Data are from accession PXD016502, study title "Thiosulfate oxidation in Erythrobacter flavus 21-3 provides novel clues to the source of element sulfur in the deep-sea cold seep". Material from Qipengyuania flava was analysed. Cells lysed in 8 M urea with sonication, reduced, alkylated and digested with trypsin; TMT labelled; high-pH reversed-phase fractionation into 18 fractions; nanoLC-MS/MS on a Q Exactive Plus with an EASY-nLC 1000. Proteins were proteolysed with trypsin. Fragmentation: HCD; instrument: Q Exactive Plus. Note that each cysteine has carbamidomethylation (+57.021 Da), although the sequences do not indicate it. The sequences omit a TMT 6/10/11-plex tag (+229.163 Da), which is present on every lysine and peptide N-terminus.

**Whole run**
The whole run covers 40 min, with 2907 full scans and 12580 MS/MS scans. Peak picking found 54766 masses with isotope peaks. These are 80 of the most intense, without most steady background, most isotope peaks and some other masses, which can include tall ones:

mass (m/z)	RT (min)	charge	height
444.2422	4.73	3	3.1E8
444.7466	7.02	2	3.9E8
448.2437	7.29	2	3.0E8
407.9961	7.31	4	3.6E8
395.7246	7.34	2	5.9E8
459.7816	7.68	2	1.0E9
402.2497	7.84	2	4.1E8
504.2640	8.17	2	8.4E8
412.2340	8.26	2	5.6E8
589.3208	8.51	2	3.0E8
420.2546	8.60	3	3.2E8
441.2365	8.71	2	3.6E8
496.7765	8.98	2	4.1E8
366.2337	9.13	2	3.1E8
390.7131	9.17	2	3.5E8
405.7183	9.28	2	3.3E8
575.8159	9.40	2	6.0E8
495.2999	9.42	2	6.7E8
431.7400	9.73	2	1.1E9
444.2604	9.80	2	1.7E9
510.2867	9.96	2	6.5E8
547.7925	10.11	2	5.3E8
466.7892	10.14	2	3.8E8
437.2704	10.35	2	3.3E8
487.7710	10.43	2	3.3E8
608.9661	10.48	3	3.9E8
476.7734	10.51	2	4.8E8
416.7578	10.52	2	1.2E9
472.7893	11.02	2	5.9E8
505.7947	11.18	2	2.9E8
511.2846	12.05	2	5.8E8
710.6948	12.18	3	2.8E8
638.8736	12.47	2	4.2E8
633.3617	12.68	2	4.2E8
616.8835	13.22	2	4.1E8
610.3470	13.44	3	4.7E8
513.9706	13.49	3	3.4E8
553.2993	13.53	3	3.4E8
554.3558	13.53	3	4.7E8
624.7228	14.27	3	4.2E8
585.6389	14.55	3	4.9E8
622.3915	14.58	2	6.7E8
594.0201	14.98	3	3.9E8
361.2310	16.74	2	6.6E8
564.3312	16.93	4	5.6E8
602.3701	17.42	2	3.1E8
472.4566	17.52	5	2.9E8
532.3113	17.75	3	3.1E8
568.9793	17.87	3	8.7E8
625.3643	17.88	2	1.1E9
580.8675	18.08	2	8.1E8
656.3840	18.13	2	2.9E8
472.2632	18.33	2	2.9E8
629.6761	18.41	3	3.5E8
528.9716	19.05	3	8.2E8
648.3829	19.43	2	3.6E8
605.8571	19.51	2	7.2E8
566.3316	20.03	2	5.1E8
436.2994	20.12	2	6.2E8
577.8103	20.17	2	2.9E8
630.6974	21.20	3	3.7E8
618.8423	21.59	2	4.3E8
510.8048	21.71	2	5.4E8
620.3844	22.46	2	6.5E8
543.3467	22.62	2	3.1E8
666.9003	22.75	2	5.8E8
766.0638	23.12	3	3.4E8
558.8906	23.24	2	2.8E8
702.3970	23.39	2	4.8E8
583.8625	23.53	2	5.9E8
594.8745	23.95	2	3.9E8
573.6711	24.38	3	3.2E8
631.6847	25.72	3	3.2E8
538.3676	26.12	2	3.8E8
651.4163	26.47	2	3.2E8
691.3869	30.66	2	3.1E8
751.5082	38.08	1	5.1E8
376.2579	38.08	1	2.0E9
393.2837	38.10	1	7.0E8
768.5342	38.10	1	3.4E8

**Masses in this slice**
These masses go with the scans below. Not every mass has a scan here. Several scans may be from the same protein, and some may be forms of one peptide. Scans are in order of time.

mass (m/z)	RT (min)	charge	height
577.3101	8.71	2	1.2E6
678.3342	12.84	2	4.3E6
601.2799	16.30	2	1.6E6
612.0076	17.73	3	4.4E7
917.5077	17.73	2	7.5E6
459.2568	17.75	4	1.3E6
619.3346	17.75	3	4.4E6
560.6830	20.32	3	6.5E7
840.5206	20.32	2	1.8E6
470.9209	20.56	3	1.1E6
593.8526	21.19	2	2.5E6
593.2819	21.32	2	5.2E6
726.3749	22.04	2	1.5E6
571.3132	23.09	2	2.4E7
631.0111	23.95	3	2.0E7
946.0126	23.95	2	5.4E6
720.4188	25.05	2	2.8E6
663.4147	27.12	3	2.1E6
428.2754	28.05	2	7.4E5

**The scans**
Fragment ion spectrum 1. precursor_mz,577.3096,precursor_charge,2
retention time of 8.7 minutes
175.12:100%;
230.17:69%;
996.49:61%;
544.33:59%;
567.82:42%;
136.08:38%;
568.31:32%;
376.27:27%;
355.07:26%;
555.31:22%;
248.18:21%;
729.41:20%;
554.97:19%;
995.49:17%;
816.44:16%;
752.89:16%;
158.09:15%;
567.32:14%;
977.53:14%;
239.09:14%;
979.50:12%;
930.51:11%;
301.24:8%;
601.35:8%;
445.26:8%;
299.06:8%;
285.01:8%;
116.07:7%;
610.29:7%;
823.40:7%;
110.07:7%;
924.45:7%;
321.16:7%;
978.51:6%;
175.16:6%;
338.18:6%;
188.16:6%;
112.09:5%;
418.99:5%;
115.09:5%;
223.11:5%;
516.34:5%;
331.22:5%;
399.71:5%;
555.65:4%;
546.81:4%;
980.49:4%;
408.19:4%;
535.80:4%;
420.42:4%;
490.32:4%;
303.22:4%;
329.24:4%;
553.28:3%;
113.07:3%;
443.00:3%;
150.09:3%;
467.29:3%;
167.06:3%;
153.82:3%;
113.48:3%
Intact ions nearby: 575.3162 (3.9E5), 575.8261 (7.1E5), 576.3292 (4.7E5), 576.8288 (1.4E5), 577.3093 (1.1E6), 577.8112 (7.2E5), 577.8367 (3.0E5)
Annotation:
mz,ion
112.09,immonium R-NH3
136.08,immonium Y
158.09,y1-NH3
175.12,y1
230.17,whole tag
303.22,a1
321.16,y2-NH3
331.22,b1
338.18,y2
408.19,y3-NH3
445.26,b2
544.33,b3
568.31,parent-H2O 2+
601.35,b4
610.29,y5
729.41,b5
816.44,b6
823.40,y7
979.50,b7
Top candidate: TNVGQSYR
Chance of being right: 99%

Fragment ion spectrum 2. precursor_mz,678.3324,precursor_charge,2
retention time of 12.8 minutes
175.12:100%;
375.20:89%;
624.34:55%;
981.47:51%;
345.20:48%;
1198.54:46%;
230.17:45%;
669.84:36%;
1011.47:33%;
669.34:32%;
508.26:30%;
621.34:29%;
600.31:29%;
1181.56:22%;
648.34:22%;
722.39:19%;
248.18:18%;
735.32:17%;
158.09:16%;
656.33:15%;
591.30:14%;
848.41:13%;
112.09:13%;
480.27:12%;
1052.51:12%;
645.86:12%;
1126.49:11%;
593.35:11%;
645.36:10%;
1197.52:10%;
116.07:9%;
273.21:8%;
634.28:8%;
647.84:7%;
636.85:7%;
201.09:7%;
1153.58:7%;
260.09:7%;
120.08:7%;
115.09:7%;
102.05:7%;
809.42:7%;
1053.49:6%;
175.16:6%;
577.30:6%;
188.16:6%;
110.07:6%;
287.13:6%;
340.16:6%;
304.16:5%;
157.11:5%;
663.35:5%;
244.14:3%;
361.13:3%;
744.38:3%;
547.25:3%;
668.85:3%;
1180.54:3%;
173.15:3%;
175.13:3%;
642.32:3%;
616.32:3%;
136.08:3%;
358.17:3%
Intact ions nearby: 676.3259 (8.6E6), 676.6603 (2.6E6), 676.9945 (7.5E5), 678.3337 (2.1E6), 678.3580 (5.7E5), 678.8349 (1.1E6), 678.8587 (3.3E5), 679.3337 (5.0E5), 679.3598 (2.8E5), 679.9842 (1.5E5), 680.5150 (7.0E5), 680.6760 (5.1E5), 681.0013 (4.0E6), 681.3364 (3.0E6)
Annotation:
mz,ion
102.05,immonium E
112.09,immonium R-NH3
136.08,immonium Y
157.11,y1-H2O
158.09,y1-NH3
175.12,y1
201.09,internal AE
230.17,whole tag
260.09,internal SGD
287.13,y2-NH3
304.16,y2
345.20,b1
358.17,y3-NH3
361.13,internal TSGD
375.20,y3
480.27,a2
508.26,b2
547.25,y5
593.35,a3
621.34,b3
634.28,y6
722.39,b4
735.32,y7
809.42,b5
848.41,y8
981.47,b7
1011.47,y9
1052.51,b8
1181.56,b9
Top candidate: DYITSGDAER
Chance of being right: 99%

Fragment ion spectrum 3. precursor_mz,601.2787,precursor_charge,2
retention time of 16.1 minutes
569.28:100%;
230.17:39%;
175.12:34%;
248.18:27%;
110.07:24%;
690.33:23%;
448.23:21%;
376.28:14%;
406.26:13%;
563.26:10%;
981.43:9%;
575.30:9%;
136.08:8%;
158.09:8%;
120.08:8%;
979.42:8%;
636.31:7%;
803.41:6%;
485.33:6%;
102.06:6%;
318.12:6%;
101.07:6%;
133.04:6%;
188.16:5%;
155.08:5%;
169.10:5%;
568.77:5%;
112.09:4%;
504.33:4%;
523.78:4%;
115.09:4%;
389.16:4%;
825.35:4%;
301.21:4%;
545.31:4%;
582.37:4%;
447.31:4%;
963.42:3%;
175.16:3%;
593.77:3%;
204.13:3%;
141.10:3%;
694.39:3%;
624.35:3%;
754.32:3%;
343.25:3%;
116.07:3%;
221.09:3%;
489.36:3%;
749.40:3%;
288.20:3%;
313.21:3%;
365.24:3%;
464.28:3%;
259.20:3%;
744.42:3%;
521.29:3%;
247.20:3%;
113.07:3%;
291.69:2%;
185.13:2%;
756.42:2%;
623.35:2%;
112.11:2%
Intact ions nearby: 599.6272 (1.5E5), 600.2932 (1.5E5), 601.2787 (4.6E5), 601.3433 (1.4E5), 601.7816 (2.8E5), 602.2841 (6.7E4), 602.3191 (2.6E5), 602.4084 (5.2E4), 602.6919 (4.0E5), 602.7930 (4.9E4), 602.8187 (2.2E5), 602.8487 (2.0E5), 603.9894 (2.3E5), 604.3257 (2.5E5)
Annotation:
mz,ion
112.09,immonium R-NH3
120.08,immonium F
133.04,immonium C(cam)
158.09,y1-NH3
175.12,y1
230.17,whole tag
318.12,y2-NH3
448.23,y3
563.26,y4
569.28,parent-CH4SO 2+
575.30,b3-CH4SO
690.33,b4-CH4SO
754.32,b4
803.41,b5-CH4SO
825.35,y6
Top candidate: M[+15.9949]FDDLCR
Chance of being right: 98%

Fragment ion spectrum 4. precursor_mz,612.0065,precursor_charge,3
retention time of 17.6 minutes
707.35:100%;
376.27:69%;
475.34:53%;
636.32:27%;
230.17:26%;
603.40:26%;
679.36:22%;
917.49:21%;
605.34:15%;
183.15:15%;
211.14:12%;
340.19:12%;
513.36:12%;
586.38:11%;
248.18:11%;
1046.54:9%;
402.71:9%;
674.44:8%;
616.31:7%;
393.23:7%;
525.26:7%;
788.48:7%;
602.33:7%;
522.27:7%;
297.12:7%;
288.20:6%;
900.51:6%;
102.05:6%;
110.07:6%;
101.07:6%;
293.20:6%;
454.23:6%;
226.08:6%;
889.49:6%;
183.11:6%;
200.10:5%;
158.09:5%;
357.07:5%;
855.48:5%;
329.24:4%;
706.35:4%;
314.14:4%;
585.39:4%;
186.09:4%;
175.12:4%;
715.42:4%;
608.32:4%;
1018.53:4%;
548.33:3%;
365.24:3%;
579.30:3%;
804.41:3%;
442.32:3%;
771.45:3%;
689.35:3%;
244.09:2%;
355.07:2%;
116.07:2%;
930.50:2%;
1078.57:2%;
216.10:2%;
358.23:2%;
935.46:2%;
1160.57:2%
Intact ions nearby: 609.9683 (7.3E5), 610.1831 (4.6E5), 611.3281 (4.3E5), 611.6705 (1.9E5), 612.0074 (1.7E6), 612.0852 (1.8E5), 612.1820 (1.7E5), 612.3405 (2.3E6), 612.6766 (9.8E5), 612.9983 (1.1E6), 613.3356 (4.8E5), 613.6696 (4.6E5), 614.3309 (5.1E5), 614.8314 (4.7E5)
Annotation:
mz,ion
101.07,immonium Q
102.05,immonium E
158.09,internal NA-CO
183.15,internal PL-CO
186.09,internal NA
200.10,internal AQ
211.14,internal PL
216.10,internal EN-CO
226.08,internal EN-H2O
230.17,whole tag
244.09,internal EN
314.14,internal NAQ
340.19,internal PLE
365.24,a1
376.27,y1
393.23,b1
454.23,internal PLEN
475.34,y2
522.27,b2
525.26,internal PLENA
579.30,b3
585.39,y3-H2O
586.38,y3-NH3
603.40,y3
608.32,a4
636.32,b4
674.44,y4
679.36,a5
689.35,b5-H2O
707.35,b5
771.45,y5-NH3
788.48,y5
804.41,b6
889.49,a7
900.51,y6-NH3
917.49,b7
1018.53,a8
1046.54,b8
1160.57,b9
Top candidate: YEGGAPLENAQVK
Chance of being right: 99%

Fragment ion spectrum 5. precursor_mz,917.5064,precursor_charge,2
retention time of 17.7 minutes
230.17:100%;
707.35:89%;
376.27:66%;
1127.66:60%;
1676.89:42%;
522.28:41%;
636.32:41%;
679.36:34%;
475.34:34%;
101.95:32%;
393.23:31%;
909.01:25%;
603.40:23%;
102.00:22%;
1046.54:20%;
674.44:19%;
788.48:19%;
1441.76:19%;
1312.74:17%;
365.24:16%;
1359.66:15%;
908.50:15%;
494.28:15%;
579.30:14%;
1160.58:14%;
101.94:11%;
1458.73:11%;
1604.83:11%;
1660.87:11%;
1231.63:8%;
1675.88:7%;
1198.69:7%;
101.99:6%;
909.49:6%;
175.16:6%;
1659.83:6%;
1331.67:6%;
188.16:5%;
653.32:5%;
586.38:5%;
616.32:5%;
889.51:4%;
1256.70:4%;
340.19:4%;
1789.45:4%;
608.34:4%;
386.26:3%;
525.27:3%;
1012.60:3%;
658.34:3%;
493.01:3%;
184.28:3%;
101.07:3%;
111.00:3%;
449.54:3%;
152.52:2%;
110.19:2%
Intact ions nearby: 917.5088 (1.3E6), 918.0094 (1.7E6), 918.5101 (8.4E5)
The same neutral mass as scan 4, in a different charge state and at about the same time. Shared peaks include that scan's b5, b8, b9, y1, y2, y3, y4 and y5.
Annotation:
mz,ion
101.07,immonium Q
230.17,whole tag
340.19,internal PLE
365.24,a1
376.27,y1
393.23,b1
475.34,y2
494.28,a2
522.28,b2
525.27,internal PLENA
579.30,b3
586.38,y3-NH3
603.40,y3
636.32,b4
653.32,internal PLENAQ
674.44,y4
679.36,a5
707.35,b5
788.48,y5
908.50,parent-H2O 2+
909.01,parent-H2O 2+ isotope
1012.60,y7-H2O
1046.54,b8
1127.66,y8
1160.58,b9
1198.69,y9
1231.63,b10
1312.74,y11
1331.67,a11
1359.66,b11
1441.76,y12
1458.73,b12
Top candidate: YEGGAPLENAQVK
Chance of being right: 99%

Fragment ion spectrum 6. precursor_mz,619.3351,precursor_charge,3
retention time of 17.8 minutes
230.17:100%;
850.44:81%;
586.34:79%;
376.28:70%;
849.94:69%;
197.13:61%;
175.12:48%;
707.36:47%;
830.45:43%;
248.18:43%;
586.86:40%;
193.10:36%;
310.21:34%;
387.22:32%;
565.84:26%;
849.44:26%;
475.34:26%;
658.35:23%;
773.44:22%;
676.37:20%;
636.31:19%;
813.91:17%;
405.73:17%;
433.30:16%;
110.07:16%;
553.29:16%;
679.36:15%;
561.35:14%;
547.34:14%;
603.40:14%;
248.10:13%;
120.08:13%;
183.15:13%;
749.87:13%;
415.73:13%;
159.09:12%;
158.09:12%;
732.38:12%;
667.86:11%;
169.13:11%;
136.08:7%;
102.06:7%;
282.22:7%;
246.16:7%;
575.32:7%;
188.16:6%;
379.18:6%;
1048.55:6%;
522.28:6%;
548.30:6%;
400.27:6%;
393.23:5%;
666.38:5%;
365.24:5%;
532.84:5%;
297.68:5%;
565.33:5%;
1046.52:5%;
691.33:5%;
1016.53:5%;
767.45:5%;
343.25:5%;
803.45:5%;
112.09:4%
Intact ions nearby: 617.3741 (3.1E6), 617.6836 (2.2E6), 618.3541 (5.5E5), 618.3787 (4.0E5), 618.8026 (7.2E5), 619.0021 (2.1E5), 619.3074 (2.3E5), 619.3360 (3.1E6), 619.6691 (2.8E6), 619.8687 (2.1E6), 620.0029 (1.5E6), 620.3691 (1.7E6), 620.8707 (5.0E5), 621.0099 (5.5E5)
Annotation: no ion series assigned
Top candidate: unknown

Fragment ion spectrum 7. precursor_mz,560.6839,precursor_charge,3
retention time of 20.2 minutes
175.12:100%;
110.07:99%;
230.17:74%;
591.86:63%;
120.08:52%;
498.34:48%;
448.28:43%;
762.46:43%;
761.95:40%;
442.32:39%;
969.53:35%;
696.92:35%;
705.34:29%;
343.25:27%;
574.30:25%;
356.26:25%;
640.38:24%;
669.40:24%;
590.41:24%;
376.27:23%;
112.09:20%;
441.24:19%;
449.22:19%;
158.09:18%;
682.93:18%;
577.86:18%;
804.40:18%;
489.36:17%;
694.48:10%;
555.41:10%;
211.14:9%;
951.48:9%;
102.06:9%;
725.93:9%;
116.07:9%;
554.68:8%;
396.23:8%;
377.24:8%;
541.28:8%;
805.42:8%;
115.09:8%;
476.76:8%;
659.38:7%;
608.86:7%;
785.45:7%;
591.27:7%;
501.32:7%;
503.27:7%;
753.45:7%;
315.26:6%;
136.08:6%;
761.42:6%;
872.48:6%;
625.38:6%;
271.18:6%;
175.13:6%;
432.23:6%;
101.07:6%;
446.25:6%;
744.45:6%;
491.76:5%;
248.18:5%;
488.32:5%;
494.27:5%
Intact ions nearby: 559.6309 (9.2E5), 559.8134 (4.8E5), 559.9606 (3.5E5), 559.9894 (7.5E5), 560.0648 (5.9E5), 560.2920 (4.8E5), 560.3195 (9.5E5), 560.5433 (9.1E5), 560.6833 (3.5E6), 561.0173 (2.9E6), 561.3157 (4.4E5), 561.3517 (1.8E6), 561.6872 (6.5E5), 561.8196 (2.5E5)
Annotation:
mz,ion
102.06,immonium E
112.09,immonium R-NH3
158.09,y1-NH3
175.12,y1
211.14,internal PL
230.17,whole tag
271.18,y2-NH3
315.26,a1
343.25,b1
356.26,b4 2+
442.32,b2
476.76,y9-NH3 2+
498.34,y4
554.68,parent-H2O 3+
555.41,b3
591.86,b9 2+
640.38,b10 2+
669.40,y12 2+
694.48,b4-NH3
696.92,b11 2+
753.45,b12 2+
785.45,y7
872.48,y8
969.53,y9
Top candidate: LVIRPSGTEPLIR
Chance of being right: 99%

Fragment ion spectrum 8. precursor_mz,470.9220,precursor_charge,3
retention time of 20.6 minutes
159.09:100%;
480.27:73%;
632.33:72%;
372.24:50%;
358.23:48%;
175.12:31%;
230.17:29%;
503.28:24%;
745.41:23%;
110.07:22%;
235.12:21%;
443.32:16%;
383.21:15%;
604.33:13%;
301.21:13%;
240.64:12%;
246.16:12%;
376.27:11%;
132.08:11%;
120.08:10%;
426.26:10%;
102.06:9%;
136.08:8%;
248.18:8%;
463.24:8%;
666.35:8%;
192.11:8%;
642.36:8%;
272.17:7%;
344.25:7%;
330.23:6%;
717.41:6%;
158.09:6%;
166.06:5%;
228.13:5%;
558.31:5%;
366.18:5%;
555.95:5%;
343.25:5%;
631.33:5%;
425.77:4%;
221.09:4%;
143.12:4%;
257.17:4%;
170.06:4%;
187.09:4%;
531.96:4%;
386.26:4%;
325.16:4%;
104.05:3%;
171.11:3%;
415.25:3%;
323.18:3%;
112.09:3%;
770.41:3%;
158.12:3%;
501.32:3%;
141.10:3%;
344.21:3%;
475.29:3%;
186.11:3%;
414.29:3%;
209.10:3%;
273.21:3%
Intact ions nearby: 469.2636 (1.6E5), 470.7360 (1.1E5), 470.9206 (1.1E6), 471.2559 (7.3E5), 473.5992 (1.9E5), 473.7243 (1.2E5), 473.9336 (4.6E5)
Annotation:
mz,ion
102.06,immonium E
104.05,immonium M
110.07,immonium H
112.09,immonium R-NH3
158.09,y1-NH3
159.09,immonium W
175.12,y1
192.11,y3 2+
209.10,internal HA
230.17,whole tag
235.12,internal PH
240.64,y4 2+
246.16,y2
273.21,a1
301.21,b1
325.16,y5-NH3 2+
344.25,a2
366.18,y3-NH3
372.24,b2
383.21,y3
463.24,y4-NH3
475.29,a3
480.27,y4
503.28,b3
604.33,a4
632.33,b4
666.35,y5
717.41,a5
745.41,b5
Top candidate: AAMELWPHAR
Chance of being right: 99%

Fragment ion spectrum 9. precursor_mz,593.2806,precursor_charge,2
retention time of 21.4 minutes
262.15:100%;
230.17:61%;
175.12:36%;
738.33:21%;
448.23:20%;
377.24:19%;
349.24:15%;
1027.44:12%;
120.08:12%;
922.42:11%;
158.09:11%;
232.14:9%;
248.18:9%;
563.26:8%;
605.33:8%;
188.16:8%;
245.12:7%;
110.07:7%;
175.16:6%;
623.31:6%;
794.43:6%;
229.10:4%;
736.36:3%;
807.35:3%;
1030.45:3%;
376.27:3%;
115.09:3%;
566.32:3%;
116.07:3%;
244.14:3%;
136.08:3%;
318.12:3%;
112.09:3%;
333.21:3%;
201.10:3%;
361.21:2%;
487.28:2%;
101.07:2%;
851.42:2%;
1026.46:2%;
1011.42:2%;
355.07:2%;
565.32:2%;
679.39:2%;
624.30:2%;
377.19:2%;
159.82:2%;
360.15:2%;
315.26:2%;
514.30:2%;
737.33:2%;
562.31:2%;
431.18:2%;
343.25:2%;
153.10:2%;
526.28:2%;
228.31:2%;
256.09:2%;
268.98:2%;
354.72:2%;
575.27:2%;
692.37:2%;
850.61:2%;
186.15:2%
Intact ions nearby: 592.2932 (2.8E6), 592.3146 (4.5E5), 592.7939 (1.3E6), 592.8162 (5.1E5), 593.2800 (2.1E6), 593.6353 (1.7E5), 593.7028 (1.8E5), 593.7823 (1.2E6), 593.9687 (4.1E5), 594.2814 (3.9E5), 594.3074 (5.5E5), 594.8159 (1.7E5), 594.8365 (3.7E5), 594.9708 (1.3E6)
Against scan 3, the neutral mass is about 16.00 Da lighter. Shared peaks include scan 3's y1, y3 and y4. Shifted by that mass: that scan's b4 to 738.33.
Annotation:
mz,ion
112.09,immonium R-NH3
120.08,immonium F
158.09,y1-NH3
175.12,y1
230.17,whole tag
318.12,y2-NH3
333.21,a1
361.21,b1
448.23,y3
563.26,y4
623.31,b3
738.33,b4
807.35,y6-H2O
851.42,b5
Top candidate: MFDDLCR
Chance of being right: 98%

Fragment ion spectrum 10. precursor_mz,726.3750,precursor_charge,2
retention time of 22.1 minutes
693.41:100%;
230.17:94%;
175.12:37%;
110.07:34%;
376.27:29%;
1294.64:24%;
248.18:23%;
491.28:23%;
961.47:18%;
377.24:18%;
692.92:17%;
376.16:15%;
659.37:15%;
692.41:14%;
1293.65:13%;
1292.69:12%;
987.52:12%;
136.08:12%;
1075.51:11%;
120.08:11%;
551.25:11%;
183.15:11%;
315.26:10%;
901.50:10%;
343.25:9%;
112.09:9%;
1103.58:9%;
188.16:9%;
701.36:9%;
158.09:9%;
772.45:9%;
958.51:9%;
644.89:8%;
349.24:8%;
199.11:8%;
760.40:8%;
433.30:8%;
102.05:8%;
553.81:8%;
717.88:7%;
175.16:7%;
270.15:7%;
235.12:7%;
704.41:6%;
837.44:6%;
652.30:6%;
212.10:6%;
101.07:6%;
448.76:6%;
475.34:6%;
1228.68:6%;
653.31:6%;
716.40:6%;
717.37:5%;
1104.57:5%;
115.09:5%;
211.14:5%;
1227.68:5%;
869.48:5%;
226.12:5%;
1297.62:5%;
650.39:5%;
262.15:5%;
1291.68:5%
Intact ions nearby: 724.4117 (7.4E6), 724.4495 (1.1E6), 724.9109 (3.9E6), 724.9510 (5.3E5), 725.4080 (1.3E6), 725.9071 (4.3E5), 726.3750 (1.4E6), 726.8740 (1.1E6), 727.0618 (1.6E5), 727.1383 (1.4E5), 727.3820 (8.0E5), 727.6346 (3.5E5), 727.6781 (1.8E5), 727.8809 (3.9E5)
Annotation:
mz,ion
102.05,immonium E
112.09,immonium R-NH3
120.08,immonium F
158.09,y1-NH3
175.12,y1
230.17,whole tag
349.24,a1
376.16,y2-NH3
377.24,b1
491.28,b2
551.25,y4
659.37,b4
717.37,parent-H2O 2+
772.45,b5
901.50,b6
961.47,y8
1075.51,y9
Top candidate: FNPALEASW[+31.9898]R
Chance of being right: 90%

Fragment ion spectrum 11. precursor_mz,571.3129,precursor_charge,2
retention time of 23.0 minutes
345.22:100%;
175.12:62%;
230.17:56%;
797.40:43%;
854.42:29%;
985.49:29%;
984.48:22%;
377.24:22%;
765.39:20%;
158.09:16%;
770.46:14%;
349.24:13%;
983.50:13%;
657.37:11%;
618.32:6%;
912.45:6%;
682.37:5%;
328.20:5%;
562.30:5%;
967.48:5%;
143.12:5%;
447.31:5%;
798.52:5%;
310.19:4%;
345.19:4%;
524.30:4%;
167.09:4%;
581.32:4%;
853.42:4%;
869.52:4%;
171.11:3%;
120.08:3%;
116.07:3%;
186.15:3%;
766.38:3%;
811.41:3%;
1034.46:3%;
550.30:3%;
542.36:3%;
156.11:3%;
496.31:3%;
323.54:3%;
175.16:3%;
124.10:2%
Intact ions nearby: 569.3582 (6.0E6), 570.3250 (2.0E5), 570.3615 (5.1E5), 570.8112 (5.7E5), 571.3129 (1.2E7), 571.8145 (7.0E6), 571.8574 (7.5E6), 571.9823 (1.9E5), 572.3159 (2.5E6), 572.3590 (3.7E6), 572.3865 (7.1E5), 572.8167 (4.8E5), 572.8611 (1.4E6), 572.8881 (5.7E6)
Annotation:
mz,ion
120.08,immonium F
143.12,internal GI-CO
158.09,y1-NH3
171.11,internal GI
175.12,y1
230.17,whole tag
328.20,y3-NH3
345.22,y3
349.24,a1
377.24,b1
496.31,a2
524.30,b2
562.30,parent-H2O 2+
581.32,b3
618.32,y6
682.37,b4
765.39,y7
797.40,b5
854.42,b6
Top candidate: FFGTDGIR
Chance of being right: 99%

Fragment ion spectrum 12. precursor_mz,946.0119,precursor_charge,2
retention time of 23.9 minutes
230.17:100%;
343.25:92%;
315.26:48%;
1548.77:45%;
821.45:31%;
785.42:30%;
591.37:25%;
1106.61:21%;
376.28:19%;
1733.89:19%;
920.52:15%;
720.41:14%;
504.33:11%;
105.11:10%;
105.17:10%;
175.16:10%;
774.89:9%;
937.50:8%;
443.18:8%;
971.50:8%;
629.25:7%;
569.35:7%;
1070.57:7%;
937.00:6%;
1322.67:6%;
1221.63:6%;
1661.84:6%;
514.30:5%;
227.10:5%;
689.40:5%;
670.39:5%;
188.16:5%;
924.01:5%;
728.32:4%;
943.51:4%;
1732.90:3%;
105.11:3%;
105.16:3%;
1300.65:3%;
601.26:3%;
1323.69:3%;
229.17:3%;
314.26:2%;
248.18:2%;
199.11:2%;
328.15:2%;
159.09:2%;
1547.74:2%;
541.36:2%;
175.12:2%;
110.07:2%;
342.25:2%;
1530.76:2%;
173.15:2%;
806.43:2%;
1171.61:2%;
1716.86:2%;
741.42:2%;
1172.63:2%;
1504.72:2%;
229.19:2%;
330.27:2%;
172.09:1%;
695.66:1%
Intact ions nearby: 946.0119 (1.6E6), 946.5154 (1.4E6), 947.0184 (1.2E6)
Annotation:
mz,ion
159.09,immonium W
199.11,internal PE-CO
227.10,internal PE
230.17,whole tag
315.26,a1
328.15,internal PET
343.25,b1
376.28,y1
443.18,internal PETD
504.33,y2
541.36,a3
569.35,b3
591.37,y3
629.25,internal PETDW
670.39,b4
720.41,y4
728.32,internal PETDWV
774.89,y11 2+
785.42,b5
821.45,y5
920.52,y6
937.00,parent-H2O 2+
937.50,parent-NH3 2+
943.51,a6
971.50,b6
1070.57,b7
1106.61,y7
1171.61,b8
1221.63,y8
1300.65,b9
1322.67,y9
1530.76,y11-H2O
1548.77,y11
Top candidate: LPETDWVTESQK
Chance of being right: 99%

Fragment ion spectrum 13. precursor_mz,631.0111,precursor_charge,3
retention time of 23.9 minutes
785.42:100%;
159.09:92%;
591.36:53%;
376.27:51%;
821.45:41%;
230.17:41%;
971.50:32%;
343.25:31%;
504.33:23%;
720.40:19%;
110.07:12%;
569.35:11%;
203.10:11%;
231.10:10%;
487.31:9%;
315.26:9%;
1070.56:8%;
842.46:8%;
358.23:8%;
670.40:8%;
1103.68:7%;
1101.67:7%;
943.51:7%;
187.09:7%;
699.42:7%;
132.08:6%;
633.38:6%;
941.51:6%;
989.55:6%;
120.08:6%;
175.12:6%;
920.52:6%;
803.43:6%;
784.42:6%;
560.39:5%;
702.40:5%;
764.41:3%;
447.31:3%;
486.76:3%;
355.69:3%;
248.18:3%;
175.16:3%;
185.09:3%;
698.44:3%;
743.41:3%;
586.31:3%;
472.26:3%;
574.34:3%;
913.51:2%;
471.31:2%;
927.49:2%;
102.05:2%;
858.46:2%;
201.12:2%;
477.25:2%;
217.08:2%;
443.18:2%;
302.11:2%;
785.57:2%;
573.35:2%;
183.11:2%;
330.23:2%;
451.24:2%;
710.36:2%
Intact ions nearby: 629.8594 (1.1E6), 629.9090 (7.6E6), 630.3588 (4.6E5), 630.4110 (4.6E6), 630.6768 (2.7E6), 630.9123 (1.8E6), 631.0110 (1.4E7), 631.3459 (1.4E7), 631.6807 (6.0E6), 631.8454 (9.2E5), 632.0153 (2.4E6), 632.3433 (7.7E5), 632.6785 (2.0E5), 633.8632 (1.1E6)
Same neutral mass as scan 12, in a different charge state and at about the same time. Shared peaks include scan 12's b6, b7, y1, y2, y3, y4, y5 and y6.
Annotation:
mz,ion
102.05,immonium E
159.09,immonium W
183.11,internal VT-H2O
201.12,internal VT
203.10,internal ET-CO
217.08,internal TD
230.17,whole tag
231.10,internal ET
302.11,internal DW
315.26,a1
343.25,b1
376.27,y1
443.18,internal PETD
487.31,y2-NH3
504.33,y2
569.35,b3
573.35,y3-H2O
574.34,y3-NH3
591.36,y3
670.40,b4
702.40,y4-H2O
720.40,y4
785.42,b5
821.45,y5
920.52,y6
943.51,a6
971.50,b6
1070.56,b7
Top candidate: LPETDWVTESQK
Chance of being right: 99%

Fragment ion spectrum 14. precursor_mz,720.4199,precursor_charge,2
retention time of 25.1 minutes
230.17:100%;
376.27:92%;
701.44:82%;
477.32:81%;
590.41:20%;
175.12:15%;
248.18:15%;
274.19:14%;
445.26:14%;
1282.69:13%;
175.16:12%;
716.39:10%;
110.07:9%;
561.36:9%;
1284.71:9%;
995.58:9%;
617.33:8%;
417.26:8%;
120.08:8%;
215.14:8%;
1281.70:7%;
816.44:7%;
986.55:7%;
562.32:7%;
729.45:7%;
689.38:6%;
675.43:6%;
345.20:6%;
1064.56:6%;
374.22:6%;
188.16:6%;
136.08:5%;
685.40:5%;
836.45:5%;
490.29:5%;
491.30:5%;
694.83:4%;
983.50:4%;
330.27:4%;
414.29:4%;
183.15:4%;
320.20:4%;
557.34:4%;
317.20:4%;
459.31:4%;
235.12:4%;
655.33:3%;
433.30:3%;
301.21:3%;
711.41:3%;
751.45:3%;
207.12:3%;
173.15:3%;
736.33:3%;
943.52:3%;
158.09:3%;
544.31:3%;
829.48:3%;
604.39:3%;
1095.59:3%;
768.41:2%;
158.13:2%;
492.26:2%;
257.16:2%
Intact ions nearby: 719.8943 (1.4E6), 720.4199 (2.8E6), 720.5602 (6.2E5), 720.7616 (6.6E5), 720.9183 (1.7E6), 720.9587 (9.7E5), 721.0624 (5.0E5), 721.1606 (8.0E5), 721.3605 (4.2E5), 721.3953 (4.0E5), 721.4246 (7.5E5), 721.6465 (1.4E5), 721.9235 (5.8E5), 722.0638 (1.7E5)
Annotation:
mz,ion
120.08,immonium F
230.17,whole tag
317.20,b1
374.22,b2
376.27,y1
417.26,a3
445.26,b3
491.30,y2
562.32,y8 2+
604.39,y3
689.38,b5
711.41,parent-H2O 2+
751.45,y4
836.45,b6
995.58,y6
1064.56,b8
Top candidate: SGAPFFIDK
Chance of being right: 99%

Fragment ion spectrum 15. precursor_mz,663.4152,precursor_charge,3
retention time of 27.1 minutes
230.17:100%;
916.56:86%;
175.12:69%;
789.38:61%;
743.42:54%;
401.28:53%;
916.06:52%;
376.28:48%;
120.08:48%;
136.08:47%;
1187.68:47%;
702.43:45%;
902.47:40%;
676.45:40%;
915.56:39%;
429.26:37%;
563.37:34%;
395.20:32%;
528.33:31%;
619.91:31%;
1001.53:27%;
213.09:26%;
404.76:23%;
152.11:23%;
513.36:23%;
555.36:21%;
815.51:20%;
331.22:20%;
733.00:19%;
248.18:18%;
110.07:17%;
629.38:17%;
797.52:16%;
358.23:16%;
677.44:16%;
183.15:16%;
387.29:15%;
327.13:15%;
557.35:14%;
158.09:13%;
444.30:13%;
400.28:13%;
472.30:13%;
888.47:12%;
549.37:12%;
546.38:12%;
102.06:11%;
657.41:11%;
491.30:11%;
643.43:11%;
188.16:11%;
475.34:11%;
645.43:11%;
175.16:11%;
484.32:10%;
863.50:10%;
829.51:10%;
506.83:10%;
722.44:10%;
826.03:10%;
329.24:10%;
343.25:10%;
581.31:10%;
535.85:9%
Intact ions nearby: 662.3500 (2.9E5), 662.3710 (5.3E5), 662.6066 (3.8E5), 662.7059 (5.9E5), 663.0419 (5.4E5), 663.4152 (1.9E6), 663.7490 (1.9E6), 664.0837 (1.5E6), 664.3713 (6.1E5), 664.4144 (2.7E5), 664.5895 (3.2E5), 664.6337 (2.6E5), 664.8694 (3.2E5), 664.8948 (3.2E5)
Annotation:
mz,ion
102.06,immonium E
136.08,immonium Y
158.09,y1-NH3
175.12,y1
230.17,whole tag
331.22,b1
395.20,y3
401.28,b3 2+
444.30,b2
506.83,b6 2+
563.37,b7 2+
619.91,b8 2+
657.41,parent-H2O 3+
676.45,b9 2+
733.00,b10 2+
797.52,b11 2+
826.03,b12 2+
829.51,y13 2+
863.50,y7
1187.68,y11
Top candidate: TLKPGGILLLEGYR
Chance of being right: 99%

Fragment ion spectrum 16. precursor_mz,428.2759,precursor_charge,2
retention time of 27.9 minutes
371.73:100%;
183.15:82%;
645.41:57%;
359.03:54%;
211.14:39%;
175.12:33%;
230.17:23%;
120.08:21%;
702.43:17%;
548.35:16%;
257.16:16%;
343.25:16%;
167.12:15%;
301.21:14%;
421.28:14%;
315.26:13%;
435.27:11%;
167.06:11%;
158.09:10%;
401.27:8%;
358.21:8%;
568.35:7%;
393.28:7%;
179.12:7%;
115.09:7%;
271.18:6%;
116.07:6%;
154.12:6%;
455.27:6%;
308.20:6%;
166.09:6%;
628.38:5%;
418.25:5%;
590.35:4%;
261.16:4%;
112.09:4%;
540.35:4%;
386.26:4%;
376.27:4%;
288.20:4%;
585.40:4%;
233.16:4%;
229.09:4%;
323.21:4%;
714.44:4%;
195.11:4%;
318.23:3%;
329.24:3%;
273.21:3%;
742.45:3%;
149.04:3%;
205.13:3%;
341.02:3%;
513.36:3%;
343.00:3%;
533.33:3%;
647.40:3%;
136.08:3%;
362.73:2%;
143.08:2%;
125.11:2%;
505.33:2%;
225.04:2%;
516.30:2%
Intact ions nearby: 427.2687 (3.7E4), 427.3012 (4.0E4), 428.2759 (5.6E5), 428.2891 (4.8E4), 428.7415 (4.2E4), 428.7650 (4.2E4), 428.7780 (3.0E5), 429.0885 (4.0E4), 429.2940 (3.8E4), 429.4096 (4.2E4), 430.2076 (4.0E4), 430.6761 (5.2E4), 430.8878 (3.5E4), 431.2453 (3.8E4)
Annotation: no ion series assigned
Top candidate: no confident match

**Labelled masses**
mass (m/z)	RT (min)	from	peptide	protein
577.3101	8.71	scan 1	TNVGQSYR	lptD
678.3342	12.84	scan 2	DYITSGDAER	lptD
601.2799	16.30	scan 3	M[+15.9949]FDDLCR	Class I SAM-dependent methyltransferase (A0A5P6N813)
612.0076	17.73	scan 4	YEGGAPLENAQVK	glmM
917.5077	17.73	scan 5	YEGGAPLENAQVK	glmM
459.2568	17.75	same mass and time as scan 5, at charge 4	YEGGAPLENAQVK	glmM
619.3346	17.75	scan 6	unknown	-
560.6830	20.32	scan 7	LVIRPSGTEPLIR	glmM
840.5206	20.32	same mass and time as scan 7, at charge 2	LVIRPSGTEPLIR	glmM
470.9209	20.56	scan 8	AAMELWPHAR	prmA
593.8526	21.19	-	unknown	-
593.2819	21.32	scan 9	MFDDLCR	Class I SAM-dependent methyltransferase (A0A5P6N813)
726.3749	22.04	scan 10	FNPALEASW[+31.9898]R	Cytochrome c-type biogenesis protein H TPR domain-containing protein (A0A3T1CGK9)
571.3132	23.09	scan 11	FFGTDGIR	glmM
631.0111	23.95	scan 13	LPETDWVTESQK	prmA
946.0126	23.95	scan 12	LPETDWVTESQK	prmA
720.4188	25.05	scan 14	SGAPFFIDK	Cytochrome c-type biogenesis protein H TPR domain-containing protein (A0A3T1CGK9)
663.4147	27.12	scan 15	TLKPGGILLLEGYR	Class I SAM-dependent methyltransferase (A0A5P6N813)
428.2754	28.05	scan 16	unknown	-

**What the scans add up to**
- Scans 1 and 2: 2 peptides of LPS-assembly protein LptD (lptD, A0A3T1CKC7, Qipengyuania flava). These scans cover residues 618-625 and 773-782 of its 798 residues.
- Scans 3, 9 and 15: 2 peptides of Class I SAM-dependent methyltransferase (D0Y83_01340, A0A5P6N813, Qipengyuania flava). These scans cover residues 123-143 of its 206 residues.
- Scans 4, 5, 7 and 11: 3 peptides of Phosphoglucosamine mutase (glmM, A0A5P6NEL9, Qipengyuania flava). These scans cover residues 5-12, 379-391 and 407-419 of its 445 residues.
- Scans 8, 12 and 13: 2 peptides of Ribosomal protein L11 methyltransferase (prmA, A0A3T1CJ79, Qipengyuania flava). These scans cover residues 82-93 and 168-177 of its 301 residues.
- Scans 10 and 14: 2 peptides of Cytochrome c-type biogenesis protein H TPR domain-containing protein (EKJ_09590, A0A3T1CGK9, Qipengyuania flava). These scans cover residues 101-110 and 493-501 of its 654 residues.